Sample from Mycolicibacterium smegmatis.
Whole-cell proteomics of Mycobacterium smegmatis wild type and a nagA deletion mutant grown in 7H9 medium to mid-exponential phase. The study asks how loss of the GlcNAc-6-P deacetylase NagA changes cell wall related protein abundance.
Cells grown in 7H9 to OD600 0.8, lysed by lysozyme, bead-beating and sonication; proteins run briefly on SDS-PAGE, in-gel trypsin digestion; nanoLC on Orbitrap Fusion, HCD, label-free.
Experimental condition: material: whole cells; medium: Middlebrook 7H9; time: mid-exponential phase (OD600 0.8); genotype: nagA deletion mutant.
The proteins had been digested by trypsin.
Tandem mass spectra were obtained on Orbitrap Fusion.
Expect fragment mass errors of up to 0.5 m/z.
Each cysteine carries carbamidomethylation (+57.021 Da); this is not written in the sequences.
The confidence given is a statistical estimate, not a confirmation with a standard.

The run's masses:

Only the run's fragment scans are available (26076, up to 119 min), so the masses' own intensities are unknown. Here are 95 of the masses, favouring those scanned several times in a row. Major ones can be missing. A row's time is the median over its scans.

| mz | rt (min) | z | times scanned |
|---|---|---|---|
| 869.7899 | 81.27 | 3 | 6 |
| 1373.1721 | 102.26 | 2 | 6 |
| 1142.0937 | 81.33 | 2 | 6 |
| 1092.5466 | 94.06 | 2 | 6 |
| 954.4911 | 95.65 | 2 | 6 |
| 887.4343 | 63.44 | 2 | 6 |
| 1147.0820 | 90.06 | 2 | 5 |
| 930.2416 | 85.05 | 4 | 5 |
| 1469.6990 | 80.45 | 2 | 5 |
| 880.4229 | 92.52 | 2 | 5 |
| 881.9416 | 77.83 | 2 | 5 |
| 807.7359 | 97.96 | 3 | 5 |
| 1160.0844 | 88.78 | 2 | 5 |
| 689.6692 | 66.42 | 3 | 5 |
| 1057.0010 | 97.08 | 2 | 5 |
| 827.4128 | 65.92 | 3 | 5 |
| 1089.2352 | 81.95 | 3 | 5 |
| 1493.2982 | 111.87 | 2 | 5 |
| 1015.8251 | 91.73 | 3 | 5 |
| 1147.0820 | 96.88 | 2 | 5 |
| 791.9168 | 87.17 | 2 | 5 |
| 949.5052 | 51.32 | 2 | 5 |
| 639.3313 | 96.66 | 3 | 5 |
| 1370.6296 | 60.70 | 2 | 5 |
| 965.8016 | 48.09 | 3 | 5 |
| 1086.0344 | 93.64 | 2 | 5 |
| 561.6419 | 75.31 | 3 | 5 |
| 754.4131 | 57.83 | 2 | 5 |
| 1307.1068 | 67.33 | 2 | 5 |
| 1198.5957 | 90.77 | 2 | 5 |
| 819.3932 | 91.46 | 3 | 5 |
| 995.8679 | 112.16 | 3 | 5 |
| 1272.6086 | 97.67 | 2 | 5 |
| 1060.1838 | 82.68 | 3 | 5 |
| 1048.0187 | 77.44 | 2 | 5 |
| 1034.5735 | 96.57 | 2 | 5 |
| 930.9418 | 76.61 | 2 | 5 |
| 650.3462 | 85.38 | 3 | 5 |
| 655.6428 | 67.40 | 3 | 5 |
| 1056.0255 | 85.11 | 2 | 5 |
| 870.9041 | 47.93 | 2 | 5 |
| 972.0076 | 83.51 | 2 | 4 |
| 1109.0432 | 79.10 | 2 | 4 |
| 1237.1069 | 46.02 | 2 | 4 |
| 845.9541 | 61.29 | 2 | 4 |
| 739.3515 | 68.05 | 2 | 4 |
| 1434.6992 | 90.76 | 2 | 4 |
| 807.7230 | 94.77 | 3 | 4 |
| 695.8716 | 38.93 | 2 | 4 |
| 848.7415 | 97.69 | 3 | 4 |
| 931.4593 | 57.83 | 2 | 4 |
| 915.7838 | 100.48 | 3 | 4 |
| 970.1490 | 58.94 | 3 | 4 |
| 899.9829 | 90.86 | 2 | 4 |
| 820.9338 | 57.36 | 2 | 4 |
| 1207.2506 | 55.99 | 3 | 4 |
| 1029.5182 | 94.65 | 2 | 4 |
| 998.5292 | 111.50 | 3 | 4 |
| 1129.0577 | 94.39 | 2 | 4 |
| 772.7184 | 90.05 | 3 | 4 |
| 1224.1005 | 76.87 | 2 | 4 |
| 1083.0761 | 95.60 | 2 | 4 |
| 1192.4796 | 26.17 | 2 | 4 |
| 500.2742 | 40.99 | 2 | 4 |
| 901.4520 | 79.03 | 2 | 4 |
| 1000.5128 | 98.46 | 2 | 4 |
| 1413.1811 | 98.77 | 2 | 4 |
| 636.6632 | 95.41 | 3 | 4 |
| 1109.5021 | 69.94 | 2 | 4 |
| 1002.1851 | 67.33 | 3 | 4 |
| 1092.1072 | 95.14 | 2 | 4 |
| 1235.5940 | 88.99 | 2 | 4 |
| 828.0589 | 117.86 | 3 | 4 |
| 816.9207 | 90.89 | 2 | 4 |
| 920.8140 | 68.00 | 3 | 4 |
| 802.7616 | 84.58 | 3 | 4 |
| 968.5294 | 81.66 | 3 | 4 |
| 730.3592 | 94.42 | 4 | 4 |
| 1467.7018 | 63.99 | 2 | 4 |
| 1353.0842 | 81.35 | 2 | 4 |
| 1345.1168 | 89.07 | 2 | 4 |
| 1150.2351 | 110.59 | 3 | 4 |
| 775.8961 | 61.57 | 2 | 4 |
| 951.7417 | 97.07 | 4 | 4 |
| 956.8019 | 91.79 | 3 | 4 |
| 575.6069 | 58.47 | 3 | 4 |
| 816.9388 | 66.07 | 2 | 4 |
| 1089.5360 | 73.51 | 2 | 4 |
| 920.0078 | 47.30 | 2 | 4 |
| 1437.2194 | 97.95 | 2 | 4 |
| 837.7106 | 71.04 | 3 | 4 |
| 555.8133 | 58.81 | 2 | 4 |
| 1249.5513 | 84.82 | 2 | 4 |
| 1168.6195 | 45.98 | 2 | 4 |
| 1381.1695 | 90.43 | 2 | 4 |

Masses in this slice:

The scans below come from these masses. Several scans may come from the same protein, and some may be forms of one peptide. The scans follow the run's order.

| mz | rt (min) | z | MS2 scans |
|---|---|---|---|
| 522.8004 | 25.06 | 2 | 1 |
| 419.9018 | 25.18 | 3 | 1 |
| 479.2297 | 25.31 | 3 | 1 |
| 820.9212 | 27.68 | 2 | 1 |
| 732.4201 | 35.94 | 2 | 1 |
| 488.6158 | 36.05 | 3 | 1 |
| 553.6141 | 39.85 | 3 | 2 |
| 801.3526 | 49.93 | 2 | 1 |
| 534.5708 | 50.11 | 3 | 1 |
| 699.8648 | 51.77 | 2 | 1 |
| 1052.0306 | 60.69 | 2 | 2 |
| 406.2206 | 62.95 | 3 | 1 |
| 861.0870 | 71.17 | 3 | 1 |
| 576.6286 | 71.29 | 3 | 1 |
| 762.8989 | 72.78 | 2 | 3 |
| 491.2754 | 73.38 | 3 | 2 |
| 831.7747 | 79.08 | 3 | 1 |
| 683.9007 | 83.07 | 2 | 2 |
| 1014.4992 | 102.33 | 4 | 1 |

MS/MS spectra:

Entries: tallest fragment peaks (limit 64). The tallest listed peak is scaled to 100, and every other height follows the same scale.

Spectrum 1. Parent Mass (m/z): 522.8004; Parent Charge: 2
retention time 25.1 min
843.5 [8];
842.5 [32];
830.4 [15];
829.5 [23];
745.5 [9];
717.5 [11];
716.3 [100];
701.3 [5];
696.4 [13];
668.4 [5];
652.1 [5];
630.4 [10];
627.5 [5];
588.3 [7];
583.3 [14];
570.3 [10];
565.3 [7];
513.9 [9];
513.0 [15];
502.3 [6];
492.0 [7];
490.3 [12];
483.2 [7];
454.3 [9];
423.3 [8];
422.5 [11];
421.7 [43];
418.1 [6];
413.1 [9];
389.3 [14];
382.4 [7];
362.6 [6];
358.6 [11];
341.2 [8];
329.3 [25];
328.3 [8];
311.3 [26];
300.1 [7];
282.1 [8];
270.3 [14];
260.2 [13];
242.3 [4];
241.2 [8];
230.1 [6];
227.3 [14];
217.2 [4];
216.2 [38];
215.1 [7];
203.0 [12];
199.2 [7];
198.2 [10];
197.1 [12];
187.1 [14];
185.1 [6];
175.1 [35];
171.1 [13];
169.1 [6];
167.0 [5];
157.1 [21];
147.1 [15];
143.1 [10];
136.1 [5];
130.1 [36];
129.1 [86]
Potential peptides: {"SKLPETLEK": "95%"}
Assigned peaks: 147.1 (y1 +K), 389.3 (y3 +LE), 490.3 (y4 +T), 716.3 (y6 +PE), 358.6 (y6^2), 829.5 (y7 +L), 216.2 (b2 +SK), 329.3 (b3 +L), 129.1 (y1-H2O), 311.3 (b3-H2O), 717.5 (y6 13C), 830.4 (y7 13C)

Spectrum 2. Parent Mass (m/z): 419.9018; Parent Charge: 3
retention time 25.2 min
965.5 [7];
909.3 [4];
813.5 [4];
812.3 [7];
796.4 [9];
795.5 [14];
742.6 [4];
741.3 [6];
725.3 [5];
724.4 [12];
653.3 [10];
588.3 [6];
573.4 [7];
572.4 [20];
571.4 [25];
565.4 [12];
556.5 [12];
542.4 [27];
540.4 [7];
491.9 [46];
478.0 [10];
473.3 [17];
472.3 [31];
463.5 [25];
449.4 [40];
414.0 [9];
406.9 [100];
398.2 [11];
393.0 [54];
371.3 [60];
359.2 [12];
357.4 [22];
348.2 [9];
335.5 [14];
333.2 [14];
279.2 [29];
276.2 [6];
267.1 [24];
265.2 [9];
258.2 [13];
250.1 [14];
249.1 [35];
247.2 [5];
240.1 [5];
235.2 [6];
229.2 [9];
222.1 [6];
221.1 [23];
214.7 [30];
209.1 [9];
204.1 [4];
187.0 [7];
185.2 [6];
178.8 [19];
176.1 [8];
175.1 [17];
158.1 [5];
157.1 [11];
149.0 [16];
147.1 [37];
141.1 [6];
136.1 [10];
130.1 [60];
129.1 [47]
Potential peptides: {"RRDELAALGEK": "99%"}
Assigned peaks: 147.1 (y1 +K), 276.2 (y2 +E), 333.2 (y3 +G), 588.3 (y6 +AAL), 157.1 (b2^2 +RR), 214.7 (b3^2 +D), 279.2 (b4^2 +E), 741.3 (b6 +LA), 371.3 (b6^2), 406.9 (b7^2 +A), 463.5 (b8^2 +L), 491.9 (b9^2 +G), 556.5 (b10^2 +E), 130.1 (y1-NH3), 258.2 (y2-H2O), 540.4 (b4-NH3), 965.5 (b9-NH3), 129.1 (a1 or y1-H2O), 414.0 (precursor-H2O^3)

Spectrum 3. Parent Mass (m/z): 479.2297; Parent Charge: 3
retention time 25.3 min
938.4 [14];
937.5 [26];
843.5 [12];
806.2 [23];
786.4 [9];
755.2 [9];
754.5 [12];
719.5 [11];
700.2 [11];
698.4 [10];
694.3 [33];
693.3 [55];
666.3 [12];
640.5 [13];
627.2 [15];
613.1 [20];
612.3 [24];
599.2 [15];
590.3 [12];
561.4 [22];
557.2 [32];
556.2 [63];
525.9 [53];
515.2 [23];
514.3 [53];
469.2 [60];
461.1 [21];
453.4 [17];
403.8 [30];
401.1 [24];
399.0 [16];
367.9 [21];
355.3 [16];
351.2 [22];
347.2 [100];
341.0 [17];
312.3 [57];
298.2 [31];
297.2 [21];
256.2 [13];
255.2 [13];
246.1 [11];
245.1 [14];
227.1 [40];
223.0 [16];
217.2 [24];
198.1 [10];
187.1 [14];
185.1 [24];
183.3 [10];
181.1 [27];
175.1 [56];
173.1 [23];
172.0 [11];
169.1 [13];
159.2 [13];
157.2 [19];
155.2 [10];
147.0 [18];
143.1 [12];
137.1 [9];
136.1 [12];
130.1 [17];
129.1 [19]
Potential peptides: {"QDAAIMLHDEHR": "99%"}
Assigned peaks: 175.1 (y1 +R), 312.3 (y2 +H), 556.2 (y4 +DE), 693.3 (y5 +H), 347.2 (y5^2), 403.8 (y6^2 +L), 937.5 (y7 +M), 469.2 (y7^2), 525.9 (y8^2 +I), 561.4 (y9^2 +A), 157.2 (y1-H2O), 227.1 (b2-NH3), 297.2 (b3-H2O), 298.2 (b3-NH3), 612.3 (b6-H2O), 938.4 (y7 13C)

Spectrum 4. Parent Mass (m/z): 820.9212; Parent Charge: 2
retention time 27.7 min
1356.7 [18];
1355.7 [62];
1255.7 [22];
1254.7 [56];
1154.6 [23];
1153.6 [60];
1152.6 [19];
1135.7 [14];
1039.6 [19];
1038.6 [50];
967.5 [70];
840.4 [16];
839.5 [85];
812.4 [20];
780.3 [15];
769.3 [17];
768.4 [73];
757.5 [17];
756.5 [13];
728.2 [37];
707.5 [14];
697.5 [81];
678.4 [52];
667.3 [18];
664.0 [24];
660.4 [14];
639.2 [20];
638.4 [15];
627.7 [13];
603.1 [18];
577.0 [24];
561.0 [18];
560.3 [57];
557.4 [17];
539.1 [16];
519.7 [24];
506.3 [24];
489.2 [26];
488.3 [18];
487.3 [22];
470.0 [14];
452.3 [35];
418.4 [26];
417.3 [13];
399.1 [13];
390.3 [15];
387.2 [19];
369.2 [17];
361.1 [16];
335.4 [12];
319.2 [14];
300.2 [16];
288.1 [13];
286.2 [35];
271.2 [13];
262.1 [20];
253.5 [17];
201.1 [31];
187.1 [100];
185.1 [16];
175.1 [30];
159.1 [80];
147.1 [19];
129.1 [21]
Potential peptides: {"SVVTTDAQAAHAAGVSR": "99%"}
Assigned peaks: 175.1 (y1 +R), 262.1 (y2 +S), 361.1 (y3 +V), 418.4 (y4 +G), 489.2 (y5 +A), 560.3 (y6 +A), 697.5 (y7 +H), 768.4 (y8 +A), 839.5 (y9 +A), 967.5 (y10 +Q), 1038.6 (y11 +A), 1153.6 (y12 +D), 1254.7 (y13 +T), 1355.7 (y14 +T), 678.4 (y14^2), 728.2 (y15^2 +V), 187.1 (b2 +SV), 286.2 (b3 +V), 387.2 (b4 +T), 488.3 (b5 +T), 1152.6 (b12), 369.2 (b4-H2O), 159.1 (a2), 769.3 (y8 13C), 840.4 (y9 13C), 1039.6 (y11 13C), 1154.6 (y12 13C), 1255.7 (y13 13C), 1356.7 (y14 13C)

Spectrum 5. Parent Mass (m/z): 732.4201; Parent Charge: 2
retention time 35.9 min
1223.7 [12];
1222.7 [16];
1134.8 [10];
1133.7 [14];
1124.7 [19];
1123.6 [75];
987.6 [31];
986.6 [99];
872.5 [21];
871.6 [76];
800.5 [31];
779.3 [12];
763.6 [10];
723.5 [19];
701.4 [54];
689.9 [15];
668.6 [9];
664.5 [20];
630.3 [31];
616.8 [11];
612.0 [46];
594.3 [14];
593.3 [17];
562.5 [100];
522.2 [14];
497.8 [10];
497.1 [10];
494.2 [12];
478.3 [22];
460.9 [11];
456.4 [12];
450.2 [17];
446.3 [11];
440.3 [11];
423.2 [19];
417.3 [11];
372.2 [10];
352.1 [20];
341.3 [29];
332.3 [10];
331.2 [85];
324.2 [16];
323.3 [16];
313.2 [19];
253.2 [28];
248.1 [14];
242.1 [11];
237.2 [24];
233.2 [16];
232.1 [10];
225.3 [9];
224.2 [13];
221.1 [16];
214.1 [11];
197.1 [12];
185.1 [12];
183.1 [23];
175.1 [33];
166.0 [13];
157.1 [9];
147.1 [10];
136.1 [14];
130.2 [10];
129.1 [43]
Potential peptides: {"KIVHDAVAAIDGVR": "98%"}
Assigned peaks: 175.1 (y1 +R), 331.2 (y3 +GV), 446.3 (y4 +D), 630.3 (y6 +AI), 701.4 (y7 +A), 800.5 (y8 +V), 871.6 (y9 +A), 986.6 (y10 +D), 1123.6 (y11 +H), 562.5 (y11^2), 1222.7 (y12 +V), 612.0 (y12^2), 668.6 (y13^2 +I), 242.1 (b2 +KI), 341.3 (b3 +V), 478.3 (b4 +H), 593.3 (b5 +D), 664.5 (b6 +A), 763.6 (b7 +V), 1133.7 (b11), 157.1 (y1-H2O), 224.2 (b2-H2O), 323.3 (b3-H2O), 324.2 (b3-NH3), 313.2 (y3-H2O or a3), 723.5 (precursor-H2O^2), 872.5 (y9 13C), 987.6 (y10 13C), 1124.7 (y11 13C), 1134.8 (b11 13C), 1223.7 (y12 13C)

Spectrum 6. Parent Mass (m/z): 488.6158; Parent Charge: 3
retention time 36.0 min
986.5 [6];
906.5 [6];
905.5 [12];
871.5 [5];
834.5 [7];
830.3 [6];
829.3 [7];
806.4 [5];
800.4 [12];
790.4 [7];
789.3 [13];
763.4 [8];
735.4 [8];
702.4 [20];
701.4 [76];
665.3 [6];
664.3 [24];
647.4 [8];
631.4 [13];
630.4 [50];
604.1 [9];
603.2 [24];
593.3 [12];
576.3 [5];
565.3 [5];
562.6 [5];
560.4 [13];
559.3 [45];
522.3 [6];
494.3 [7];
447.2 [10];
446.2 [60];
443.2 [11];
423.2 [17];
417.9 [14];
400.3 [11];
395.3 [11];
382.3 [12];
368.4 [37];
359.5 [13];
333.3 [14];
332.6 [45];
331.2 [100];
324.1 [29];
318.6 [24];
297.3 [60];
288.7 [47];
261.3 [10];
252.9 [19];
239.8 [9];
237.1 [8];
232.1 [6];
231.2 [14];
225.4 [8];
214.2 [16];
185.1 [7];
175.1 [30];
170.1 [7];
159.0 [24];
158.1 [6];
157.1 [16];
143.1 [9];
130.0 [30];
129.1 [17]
The same neutral mass as scan 5, at another charge and at about the same time. The peaks in common include scan 5's y3, y4, y6, y7, y8, y9, y10 and y11^2.
Potential peptides: {"KIVHDAVAAIDGVR": "99%"}
Assigned peaks: 175.1 (y1 +R), 331.2 (y3 +GV), 446.2 (y4 +D), 559.3 (y5 +I), 630.4 (y6 +A), 701.4 (y7 +A), 800.4 (y8 +V), 871.5 (y9 +A), 986.5 (y10 +D), 562.6 (y11^2 +H), 239.8 (b4^2), 593.3 (b5 +D), 297.3 (b5^2), 664.3 (b6 +A), 332.6 (b6^2), 763.4 (b7 +V), 382.3 (b7^2), 834.5 (b8 +A), 417.9 (b8^2), 905.5 (b9 +A), 157.1 (y1-H2O), 576.3 (b5-NH3), 647.4 (b6-NH3), 214.2 (a2), 447.2 (y4 13C), 560.4 (y5 13C), 631.4 (y6 13C), 665.3 (b6 13C), 702.4 (y7 13C), 906.5 (b9 13C)

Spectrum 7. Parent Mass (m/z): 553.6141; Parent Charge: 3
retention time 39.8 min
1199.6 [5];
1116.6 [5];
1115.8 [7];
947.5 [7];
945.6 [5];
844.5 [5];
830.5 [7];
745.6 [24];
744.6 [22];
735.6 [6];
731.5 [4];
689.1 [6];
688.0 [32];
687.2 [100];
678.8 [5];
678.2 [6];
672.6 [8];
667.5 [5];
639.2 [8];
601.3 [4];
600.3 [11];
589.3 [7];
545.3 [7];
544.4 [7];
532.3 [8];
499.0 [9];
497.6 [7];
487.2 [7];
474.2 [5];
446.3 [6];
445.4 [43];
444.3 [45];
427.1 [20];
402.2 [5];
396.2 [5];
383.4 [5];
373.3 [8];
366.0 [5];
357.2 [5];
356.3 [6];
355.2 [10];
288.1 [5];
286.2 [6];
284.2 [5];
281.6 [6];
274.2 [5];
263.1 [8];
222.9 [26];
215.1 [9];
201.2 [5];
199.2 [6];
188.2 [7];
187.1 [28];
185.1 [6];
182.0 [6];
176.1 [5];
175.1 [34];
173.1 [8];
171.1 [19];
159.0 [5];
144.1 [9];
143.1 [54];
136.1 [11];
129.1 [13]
Potential peptides: {"AVDADAILCGEAAARR": "95%"}
Assigned peaks: 175.1 (y1 +R), 402.2 (y3 +AR), 544.4 (y5 +AA), 687.2 (y13^2), 744.6 (y14^2 +D), 171.1 (b2 +AV), 286.2 (b3 +D), 143.1 (a2), 444.3 (a5)

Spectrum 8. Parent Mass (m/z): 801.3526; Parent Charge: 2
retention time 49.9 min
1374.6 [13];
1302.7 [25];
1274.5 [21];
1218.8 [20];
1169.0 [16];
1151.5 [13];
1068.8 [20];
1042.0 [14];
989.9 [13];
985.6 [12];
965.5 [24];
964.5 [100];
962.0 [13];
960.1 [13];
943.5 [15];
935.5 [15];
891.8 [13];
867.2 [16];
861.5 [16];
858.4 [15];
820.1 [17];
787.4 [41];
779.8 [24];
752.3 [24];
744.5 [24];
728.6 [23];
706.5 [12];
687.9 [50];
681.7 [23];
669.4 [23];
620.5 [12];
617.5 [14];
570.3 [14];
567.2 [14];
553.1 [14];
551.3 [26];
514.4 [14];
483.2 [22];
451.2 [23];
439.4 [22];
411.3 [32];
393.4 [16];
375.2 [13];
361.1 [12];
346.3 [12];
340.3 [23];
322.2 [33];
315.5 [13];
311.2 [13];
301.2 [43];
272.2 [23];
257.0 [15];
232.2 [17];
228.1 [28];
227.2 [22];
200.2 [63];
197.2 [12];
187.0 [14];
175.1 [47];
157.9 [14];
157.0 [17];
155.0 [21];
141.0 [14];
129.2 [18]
Potential peptides: {"NISGEHPDWDEFR": "99%"}
Assigned peaks: 175.1 (y1 +R), 322.2 (y2 +F), 451.2 (y3 +E), 752.3 (y5 +WD), 964.5 (y7 +PD), 551.3 (y8^2 +H), 1374.6 (y11 +SGE), 687.9 (y11^2), 744.5 (y12^2 +I), 228.1 (b2 +NI), 1151.5 (b10), 157.0 (y1-H2O), 483.2 (b5-H2O), 200.2 (a2), 965.5 (y7 13C)

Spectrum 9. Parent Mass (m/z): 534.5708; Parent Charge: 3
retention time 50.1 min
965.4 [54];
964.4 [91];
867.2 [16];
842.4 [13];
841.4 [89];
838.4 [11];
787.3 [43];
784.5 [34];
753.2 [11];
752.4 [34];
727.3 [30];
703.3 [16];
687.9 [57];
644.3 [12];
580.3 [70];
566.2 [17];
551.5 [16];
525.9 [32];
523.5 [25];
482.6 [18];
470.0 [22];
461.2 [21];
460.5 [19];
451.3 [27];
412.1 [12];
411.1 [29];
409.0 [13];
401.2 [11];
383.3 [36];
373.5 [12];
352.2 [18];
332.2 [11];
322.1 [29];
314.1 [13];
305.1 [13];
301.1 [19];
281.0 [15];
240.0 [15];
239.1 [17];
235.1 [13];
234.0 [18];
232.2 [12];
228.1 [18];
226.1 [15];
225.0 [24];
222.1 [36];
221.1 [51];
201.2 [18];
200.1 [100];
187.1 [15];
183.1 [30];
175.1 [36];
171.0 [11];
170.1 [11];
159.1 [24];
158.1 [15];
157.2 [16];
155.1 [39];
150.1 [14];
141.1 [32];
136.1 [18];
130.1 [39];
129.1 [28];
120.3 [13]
The same neutral mass as scan 8, at another charge and at about the same time. Shared peaks include that scan's b2, y1, y2, y3, y5, y7, y8^2 and y11^2.
Potential peptides: {"NISGEHPDWDEFR": "99%"}
Assigned peaks: 175.1 (y1 +R), 322.1 (y2 +F), 451.3 (y3 +E), 566.2 (y4 +D), 752.4 (y5 +W), 964.4 (y7 +PD), 551.5 (y8^2 +H), 644.3 (y10^2 +GE), 687.9 (y11^2 +S), 228.1 (b2 +NI), 157.2 (y1-H2O), 305.1 (y2-NH3), 200.1 (a2), 159.1 (imm W), 965.4 (y7 13C)

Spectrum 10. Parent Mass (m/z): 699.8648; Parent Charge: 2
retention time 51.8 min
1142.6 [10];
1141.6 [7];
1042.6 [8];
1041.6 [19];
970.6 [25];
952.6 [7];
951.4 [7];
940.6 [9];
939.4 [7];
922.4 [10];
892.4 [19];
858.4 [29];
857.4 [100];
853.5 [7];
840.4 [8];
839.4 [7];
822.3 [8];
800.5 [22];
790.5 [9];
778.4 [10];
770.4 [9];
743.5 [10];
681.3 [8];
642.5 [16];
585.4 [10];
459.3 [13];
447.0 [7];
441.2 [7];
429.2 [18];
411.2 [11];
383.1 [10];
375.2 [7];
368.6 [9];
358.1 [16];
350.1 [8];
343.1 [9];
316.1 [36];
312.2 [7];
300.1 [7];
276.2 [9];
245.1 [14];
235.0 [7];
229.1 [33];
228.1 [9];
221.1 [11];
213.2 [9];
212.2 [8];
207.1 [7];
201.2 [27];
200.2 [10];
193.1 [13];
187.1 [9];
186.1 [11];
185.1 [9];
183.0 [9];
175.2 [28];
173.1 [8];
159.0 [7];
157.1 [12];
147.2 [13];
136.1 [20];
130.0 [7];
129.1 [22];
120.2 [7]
Potential peptides: {"LDEALGGTGPLAER": "99%"}
Assigned peaks: 175.2 (y1 +R), 375.2 (y3 +AE), 585.4 (y5 +PL), 642.5 (y6 +G), 743.5 (y7 +T), 800.5 (y8 +G), 857.4 (y9 +G), 970.6 (y10 +L), 1041.6 (y11 +A), 229.1 (b2 +LD), 358.1 (b3 +E), 429.2 (b4 +A), 157.1 (y1-H2O), 839.4 (y9-H2O), 840.4 (y9-NH3), 212.2 (b2-NH3), 411.2 (b4-H2O), 201.2 (a2), 858.4 (y9 13C), 1042.6 (y11 13C)

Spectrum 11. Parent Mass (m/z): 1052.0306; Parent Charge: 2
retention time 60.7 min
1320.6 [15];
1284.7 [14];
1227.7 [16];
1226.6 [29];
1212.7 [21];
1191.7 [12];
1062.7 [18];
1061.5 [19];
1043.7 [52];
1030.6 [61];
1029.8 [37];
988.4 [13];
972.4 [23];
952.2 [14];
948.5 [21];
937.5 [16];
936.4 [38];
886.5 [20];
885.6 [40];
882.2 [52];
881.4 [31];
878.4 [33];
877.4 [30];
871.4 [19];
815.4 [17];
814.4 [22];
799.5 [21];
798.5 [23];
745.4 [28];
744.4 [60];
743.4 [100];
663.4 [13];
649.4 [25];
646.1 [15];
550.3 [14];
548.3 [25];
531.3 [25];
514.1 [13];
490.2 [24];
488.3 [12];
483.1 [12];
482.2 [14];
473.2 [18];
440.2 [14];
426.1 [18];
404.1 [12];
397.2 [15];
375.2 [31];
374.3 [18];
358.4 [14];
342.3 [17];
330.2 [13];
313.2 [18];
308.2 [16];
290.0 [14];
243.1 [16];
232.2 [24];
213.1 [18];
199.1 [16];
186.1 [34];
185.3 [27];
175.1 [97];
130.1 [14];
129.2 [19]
Potential peptides: {"VLETGQREELAPMTPFER": "90%"}
Assigned peaks: 175.1 (y1 +R), 548.3 (y4 +PFE), 649.4 (y5 +T), 877.4 (y7 +PM), 948.5 (y8 +A), 1061.5 (y9 +L), 881.4 (y15^2), 213.1 (b2 +VL), 342.3 (b3 +E), 1226.6 (b11), 482.2 (b5-H2O), 185.3 (a2), 885.6 (a8), 531.3 (y4-NH3 or y9^2), 1227.7 (b11 13C)

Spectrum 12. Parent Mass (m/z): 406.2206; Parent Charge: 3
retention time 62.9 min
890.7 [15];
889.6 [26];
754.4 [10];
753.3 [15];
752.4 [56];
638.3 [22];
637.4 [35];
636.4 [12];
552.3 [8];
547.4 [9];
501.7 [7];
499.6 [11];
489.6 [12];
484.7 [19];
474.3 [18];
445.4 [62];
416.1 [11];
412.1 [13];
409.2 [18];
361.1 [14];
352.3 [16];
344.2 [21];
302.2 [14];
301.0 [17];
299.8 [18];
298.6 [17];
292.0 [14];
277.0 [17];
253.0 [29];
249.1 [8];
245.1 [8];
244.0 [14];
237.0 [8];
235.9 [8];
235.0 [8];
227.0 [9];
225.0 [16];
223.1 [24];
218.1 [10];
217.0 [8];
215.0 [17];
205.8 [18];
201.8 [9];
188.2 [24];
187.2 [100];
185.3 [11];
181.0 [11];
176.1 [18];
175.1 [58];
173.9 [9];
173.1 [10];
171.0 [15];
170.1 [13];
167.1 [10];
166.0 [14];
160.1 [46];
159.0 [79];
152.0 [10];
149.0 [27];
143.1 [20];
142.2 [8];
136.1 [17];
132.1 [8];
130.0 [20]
Potential peptides: {"LTIHDYLWR": "99%"}
Assigned peaks: 175.1 (y1 +R), 474.3 (y3 +LW), 637.4 (y4 +Y), 752.4 (y5 +D), 445.4 (y6^2 +H), 501.7 (y7^2 +I), 552.3 (y8^2 +T), 344.2 (y2-NH3), 187.2 (a2), 136.1 (imm Y), 159.0 (imm W), 753.3 (y5 13C)

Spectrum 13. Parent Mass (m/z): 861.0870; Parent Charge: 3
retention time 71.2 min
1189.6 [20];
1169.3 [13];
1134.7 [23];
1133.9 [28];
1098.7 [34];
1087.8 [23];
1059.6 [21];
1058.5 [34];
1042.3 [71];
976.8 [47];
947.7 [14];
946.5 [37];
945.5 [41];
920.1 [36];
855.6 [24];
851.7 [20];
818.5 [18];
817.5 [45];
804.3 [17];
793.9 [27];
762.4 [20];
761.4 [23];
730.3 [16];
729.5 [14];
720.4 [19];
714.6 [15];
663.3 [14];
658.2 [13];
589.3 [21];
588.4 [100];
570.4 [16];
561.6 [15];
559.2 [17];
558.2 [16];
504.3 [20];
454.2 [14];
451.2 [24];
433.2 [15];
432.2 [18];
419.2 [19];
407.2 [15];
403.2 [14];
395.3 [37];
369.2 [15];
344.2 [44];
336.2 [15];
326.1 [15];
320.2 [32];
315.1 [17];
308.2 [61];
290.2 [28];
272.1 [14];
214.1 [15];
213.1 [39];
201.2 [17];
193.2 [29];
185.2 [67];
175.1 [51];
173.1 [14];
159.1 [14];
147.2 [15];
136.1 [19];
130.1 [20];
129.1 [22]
Relative to scan 3, the neutral mass is about 1145.57 Da heavier. The peaks in common include that scan's y1. Shifted by that mass, divided by the ion's charge: scan 3's y5^2 to 920.1 (y15^2 here), y6^2 to 976.8 (y16^2 here), y7^2 to 1042.3 (y17^2 here), y8^2 to 1098.7 (y18^2 here), y9^2 to 1133.9 (y19^2 here).
Potential peptides: {"QDAAIMLHDEHRDVDDVVAYLR": "99%"}
Assigned peaks: 175.1 (y1 +R), 451.2 (y3 +YL), 720.4 (y6 +VVA), 729.5 (y12^2), 793.9 (y13^2 +E), 851.7 (y14^2 +D), 920.1 (y15^2 +H), 976.8 (y16^2 +L), 1042.3 (y17^2 +M), 1098.7 (y18^2 +I), 1133.9 (y19^2 +A), 315.1 (b3 +QDA), 504.3 (y4-H2O), 369.2 (b4-NH3), 136.1 (imm Y)

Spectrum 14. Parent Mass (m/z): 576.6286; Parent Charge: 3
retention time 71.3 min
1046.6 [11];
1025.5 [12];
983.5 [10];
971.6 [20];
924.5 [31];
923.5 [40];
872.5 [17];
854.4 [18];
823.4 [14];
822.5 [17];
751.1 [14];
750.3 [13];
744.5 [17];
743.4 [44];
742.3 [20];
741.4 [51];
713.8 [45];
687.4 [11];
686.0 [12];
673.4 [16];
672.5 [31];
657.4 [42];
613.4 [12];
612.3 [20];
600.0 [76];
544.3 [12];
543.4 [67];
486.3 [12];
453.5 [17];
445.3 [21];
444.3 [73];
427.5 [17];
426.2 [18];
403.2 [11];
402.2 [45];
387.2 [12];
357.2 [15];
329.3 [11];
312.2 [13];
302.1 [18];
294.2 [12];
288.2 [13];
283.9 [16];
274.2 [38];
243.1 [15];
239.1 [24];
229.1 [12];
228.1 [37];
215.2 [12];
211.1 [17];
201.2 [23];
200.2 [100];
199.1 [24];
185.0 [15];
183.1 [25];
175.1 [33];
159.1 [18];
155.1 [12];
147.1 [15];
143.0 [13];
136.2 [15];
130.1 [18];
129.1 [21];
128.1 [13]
Potential peptides: {"DWLDARPAEVGLTER": "99%"}
Assigned peaks: 175.1 (y1 +R), 288.2 (y5^2), 402.2 (y7^2 +EV), 971.6 (y9 +PA), 486.3 (y9^2), 600.0 (y11^2 +AR), 657.4 (y12^2 +D), 713.8 (y13^2 +L), 302.1 (b2 +DW), 854.4 (b7), 274.2 (a2), 387.2 (a3 or y3-H2O), 159.1 (imm W)

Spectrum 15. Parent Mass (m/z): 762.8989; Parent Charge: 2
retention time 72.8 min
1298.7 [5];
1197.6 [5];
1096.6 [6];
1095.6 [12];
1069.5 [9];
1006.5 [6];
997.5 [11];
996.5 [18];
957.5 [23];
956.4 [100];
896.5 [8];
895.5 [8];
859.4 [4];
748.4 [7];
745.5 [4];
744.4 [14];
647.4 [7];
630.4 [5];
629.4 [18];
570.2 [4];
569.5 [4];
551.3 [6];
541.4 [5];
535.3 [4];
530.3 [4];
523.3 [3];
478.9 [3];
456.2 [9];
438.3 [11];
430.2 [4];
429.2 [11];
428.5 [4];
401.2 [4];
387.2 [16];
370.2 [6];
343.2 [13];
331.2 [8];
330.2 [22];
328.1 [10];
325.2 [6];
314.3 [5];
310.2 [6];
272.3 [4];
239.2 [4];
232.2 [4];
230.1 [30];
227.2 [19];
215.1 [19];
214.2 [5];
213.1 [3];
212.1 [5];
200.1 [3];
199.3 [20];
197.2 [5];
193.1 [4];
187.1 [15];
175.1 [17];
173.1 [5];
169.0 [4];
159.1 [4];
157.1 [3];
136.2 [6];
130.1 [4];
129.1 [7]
Potential peptides: {"LLTQIPDDLEPDR": "99%"}
Assigned peaks: 175.1 (y1 +R), 387.2 (y3 +PD), 629.4 (y5 +LE), 744.4 (y6 +D), 859.4 (y7 +D), 956.4 (y8 +P), 478.9 (y8^2), 1069.5 (y9 +I), 535.3 (y9^2), 1197.6 (y10 +Q), 1298.7 (y11 +T), 227.2 (b2 +LL), 328.1 (b3 +T), 456.2 (b4 +Q), 569.5 (b5 +I), 896.5 (b8 +PDD), 157.1 (y1-H2O), 370.2 (y3-NH3), 310.2 (b3-H2O), 438.3 (b4-H2O), 551.3 (b5-H2O), 199.3 (a2), 541.4 (a5), 630.4 (y5 13C), 745.5 (y6 13C), 957.5 (y8 13C)

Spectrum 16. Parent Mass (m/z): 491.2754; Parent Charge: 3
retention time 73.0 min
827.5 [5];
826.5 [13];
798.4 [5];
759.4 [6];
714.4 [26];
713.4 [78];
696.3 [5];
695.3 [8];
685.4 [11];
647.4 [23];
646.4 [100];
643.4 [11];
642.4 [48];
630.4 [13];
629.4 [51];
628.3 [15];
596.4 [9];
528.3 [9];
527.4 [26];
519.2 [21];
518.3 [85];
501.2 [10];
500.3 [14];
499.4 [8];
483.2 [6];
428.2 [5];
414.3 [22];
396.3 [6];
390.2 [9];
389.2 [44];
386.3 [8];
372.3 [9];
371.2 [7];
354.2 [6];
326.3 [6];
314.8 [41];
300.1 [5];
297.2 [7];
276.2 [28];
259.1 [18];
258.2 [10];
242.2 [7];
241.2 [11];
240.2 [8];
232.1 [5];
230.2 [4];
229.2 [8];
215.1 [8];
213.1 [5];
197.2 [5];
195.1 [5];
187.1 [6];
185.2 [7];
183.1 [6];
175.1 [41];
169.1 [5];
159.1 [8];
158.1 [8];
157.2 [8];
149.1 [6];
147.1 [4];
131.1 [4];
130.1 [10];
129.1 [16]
Potential peptides: {"KGEVLDALQELTR": "99%"}
Assigned peaks: 175.1 (y1 +R), 276.2 (y2 +T), 389.2 (y3 +L), 195.1 (y3^2), 518.3 (y4 +E), 646.4 (y5 +Q), 759.4 (y6 +L), 414.3 (b4), 527.4 (b5 +L), 642.4 (b6 +D), 713.4 (b7 +A), 826.5 (b8 +L), 157.2 (y1-H2O), 258.2 (y2-H2O), 259.1 (y2-NH3), 372.3 (y3-NH3), 500.3 (y4-H2O), 628.3 (y5-H2O), 629.4 (y5-NH3), 169.1 (b2-NH3), 297.2 (b3-H2O), 396.3 (b4-H2O), 695.3 (b7-H2O), 386.3 (a4), 390.2 (y3 13C), 519.2 (y4 13C), 528.3 (b5 13C), 630.4 (y5-NH3 13C), 643.4 (b6 13C), 647.4 (y5 13C), 696.3 (b7-H2O 13C), 714.4 (b7 13C), 827.5 (b8 13C)

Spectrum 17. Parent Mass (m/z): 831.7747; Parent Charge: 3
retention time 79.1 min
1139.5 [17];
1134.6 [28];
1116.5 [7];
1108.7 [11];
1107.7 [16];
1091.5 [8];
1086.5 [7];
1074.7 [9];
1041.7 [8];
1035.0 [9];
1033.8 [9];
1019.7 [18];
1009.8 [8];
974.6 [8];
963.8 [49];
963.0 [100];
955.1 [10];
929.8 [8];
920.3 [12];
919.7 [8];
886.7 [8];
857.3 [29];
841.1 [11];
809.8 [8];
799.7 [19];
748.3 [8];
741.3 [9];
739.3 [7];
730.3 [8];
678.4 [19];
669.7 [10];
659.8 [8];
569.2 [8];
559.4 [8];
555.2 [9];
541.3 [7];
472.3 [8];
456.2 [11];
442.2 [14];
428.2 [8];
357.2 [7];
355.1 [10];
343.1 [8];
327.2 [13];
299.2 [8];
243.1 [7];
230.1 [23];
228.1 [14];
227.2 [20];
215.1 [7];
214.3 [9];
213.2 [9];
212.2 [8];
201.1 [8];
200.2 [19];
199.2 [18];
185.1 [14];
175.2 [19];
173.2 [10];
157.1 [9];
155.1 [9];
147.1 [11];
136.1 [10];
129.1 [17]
Compared with scan 15, the neutral mass is about 968.52 Da heavier. Shared peaks include scan 15's b2, b4, b5 and y1. Moved by the same mass, divided by the ion's charge: that scan's y8^2 to 963.0 (y17^2 here), y9^2 to 1019.7 (y18^2 here).
Potential peptides: {"LLTQIPDDLEPDRAAYVASHLR": "90%"}
Assigned peaks: 175.2 (y1 +R), 213.2 (y3^2 +HL), 678.4 (y12^2), 799.7 (y14^2 +LE), 857.3 (y15^2 +D), 963.0 (y17^2 +PD), 1019.7 (y18^2 +I), 227.2 (b2 +LL), 456.2 (b4 +TQ), 569.2 (b5 +I), 1035.0 (b19^2), 157.1 (y1-H2O), 199.2 (a2), 428.2 (a4), 541.3 (a5), 136.1 (imm Y)

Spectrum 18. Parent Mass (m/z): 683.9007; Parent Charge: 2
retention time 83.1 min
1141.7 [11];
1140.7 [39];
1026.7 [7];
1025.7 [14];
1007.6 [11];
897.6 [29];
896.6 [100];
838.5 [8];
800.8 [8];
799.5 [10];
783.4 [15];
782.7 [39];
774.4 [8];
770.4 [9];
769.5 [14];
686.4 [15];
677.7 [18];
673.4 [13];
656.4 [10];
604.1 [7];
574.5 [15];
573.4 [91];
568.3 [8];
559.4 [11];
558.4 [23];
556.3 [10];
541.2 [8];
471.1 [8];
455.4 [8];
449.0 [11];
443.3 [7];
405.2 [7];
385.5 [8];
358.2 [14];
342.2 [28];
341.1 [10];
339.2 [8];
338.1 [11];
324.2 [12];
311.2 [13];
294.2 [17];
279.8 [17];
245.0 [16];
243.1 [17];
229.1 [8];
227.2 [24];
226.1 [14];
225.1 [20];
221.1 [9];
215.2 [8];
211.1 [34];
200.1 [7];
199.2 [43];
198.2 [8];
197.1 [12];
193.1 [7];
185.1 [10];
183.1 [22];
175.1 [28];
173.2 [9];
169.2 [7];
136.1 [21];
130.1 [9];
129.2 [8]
Potential peptides: {"LLDEPLIPSTLR": "99%"}
Assigned peaks: 175.1 (y1 +R), 573.4 (y5), 686.4 (y6 +I), 799.5 (y7 +L), 896.6 (y8 +P), 449.0 (y8^2), 1025.7 (y9 +E), 1140.7 (y10 +D), 227.2 (b2 +LL), 342.2 (b3 +D), 471.1 (b4 +E), 568.3 (b5 +P), 556.3 (y5-NH3), 1007.6 (y9-H2O), 324.2 (b3-H2O), 199.2 (a2), 443.3 (a4), 574.5 (y5 13C), 897.6 (y8 13C), 1026.7 (y9 13C), 1141.7 (y10 13C)

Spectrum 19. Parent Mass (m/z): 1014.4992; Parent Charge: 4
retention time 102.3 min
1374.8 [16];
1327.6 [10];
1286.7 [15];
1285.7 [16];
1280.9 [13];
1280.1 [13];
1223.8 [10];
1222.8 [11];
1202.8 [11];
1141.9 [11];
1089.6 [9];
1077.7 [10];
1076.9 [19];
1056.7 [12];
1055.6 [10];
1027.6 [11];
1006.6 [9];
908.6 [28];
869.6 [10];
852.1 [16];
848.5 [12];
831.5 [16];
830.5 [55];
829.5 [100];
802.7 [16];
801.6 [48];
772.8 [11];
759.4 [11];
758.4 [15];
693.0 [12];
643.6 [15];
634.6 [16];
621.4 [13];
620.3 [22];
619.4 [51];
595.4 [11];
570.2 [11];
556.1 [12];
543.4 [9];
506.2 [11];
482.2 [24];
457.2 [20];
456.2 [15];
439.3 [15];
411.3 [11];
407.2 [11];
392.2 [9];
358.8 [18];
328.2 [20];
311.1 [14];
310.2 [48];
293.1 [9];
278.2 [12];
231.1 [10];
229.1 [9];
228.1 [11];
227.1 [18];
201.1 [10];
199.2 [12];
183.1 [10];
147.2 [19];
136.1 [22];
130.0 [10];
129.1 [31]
Potential peptides: {"VRAEYPLPETEVINYEVVTDKPWSGFNYYLGDYK": "99%"}
Assigned peaks: 147.2 (y1 +K), 310.2 (y2 +Y), 482.2 (y4 +GD), 595.4 (y5 +L), 758.4 (y6 +Y), 869.6 (y14^2), 1222.8 (y20^2), 456.2 (b4), 619.4 (b5 +Y), 358.8 (b6^2 +P), 829.5 (b7 +L), 1055.6 (b9 +PE), 1285.7 (b11 +TE), 643.6 (b11^2), 693.0 (b12^2 +V), 407.2 (y3-H2O), 439.3 (b4-NH3), 908.6 (b8-H2O), 801.6 (a7), 136.1 (imm Y), 620.3 (b5 13C), 830.5 (b7 13C), 1286.7 (b11 13C)

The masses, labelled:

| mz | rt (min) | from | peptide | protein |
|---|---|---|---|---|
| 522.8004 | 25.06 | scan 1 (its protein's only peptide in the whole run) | SKLPETLEK | Toxin (I7GFK3) (rests on one peptide) |
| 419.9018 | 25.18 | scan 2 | RRDELAALGEK | R3H domain-containing protein (A0R7J6) |
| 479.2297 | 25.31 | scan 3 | QDAAIMLHDEHR | CalR9 protein (I7GDS5) |
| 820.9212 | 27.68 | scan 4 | SVVTTDAQAAHAAGVSR | Delta(24)-sterol reductase (A0R5R4) |
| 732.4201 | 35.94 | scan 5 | KIVHDAVAAIDGVR | R3H domain-containing protein (A0R7J6) |
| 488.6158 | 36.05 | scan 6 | KIVHDAVAAIDGVR | R3H domain-containing protein (A0R7J6) |
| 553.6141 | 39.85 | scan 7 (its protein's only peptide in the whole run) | AVDADAILCGEAAARR | Probable hydrogen peroxide-inducible genes activator (I7G4X6) (rests on one peptide) |
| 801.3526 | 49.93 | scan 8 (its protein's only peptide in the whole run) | NISGEHPDWDEFR | Pyridoxamine 5'-phosphate oxidase family protein (A0R2M8) (rests on one peptide) |
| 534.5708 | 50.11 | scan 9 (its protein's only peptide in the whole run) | NISGEHPDWDEFR | Pyridoxamine 5'-phosphate oxidase family protein (A0R2M8) (rests on one peptide) |
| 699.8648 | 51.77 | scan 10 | LDEALGGTGPLAER | CalR9 protein (I7GDS5) |
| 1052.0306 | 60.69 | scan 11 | VLETGQREELAPMTPFER | R3H domain-containing protein (A0R7J6) |
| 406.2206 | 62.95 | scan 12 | LTIHDYLWR | Delta(24)-sterol reductase (A0R5R4) |
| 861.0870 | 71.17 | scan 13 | QDAAIMLHDEHRDVDDVVAYLR | CalR9 protein (I7GDS5) |
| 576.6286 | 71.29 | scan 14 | DWLDARPAEVGLTER | CalR9 protein (I7GDS5) |
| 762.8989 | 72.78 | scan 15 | LLTQIPDDLEPDR | CalR9 protein (I7GDS5) |
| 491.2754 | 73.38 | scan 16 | KGEVLDALQELTR | R3H domain-containing protein (A0R7J6) |
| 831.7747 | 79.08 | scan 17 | LLTQIPDDLEPDRAAYVASHLR | CalR9 protein (I7GDS5) |
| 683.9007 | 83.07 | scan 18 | LLDEPLIPSTLR | CalR9 protein (I7GDS5) |
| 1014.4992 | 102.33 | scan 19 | VRAEYPLPETEVINYEVVTDKPWSGFNYYLGDYK | CalR9 protein (I7GDS5) |

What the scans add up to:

- Scans 2, 5, 6, 11 and 16: 4 peptides of R3H domain-containing protein (MSMEG_6941, A0R7J6). These scans cover residues 84-96, 120-130 and 135-166 of its 183 residues.
- Scans 3, 10, 13, 14, 15, 17, 18 and 19: 8 peptides of CalR9 protein (MSMEI_5112, I7GDS5). These scans cover residues 147-168, 211-224, 254-287, 399-420, 458-472 and 476-487 of its 496 residues.
- Scans 4 and 12: 2 peptides of Delta(24)-sterol reductase (MSMEG_6283, A0R5R4). These scans cover residues 2-18 and 263-271 of its 466 residues.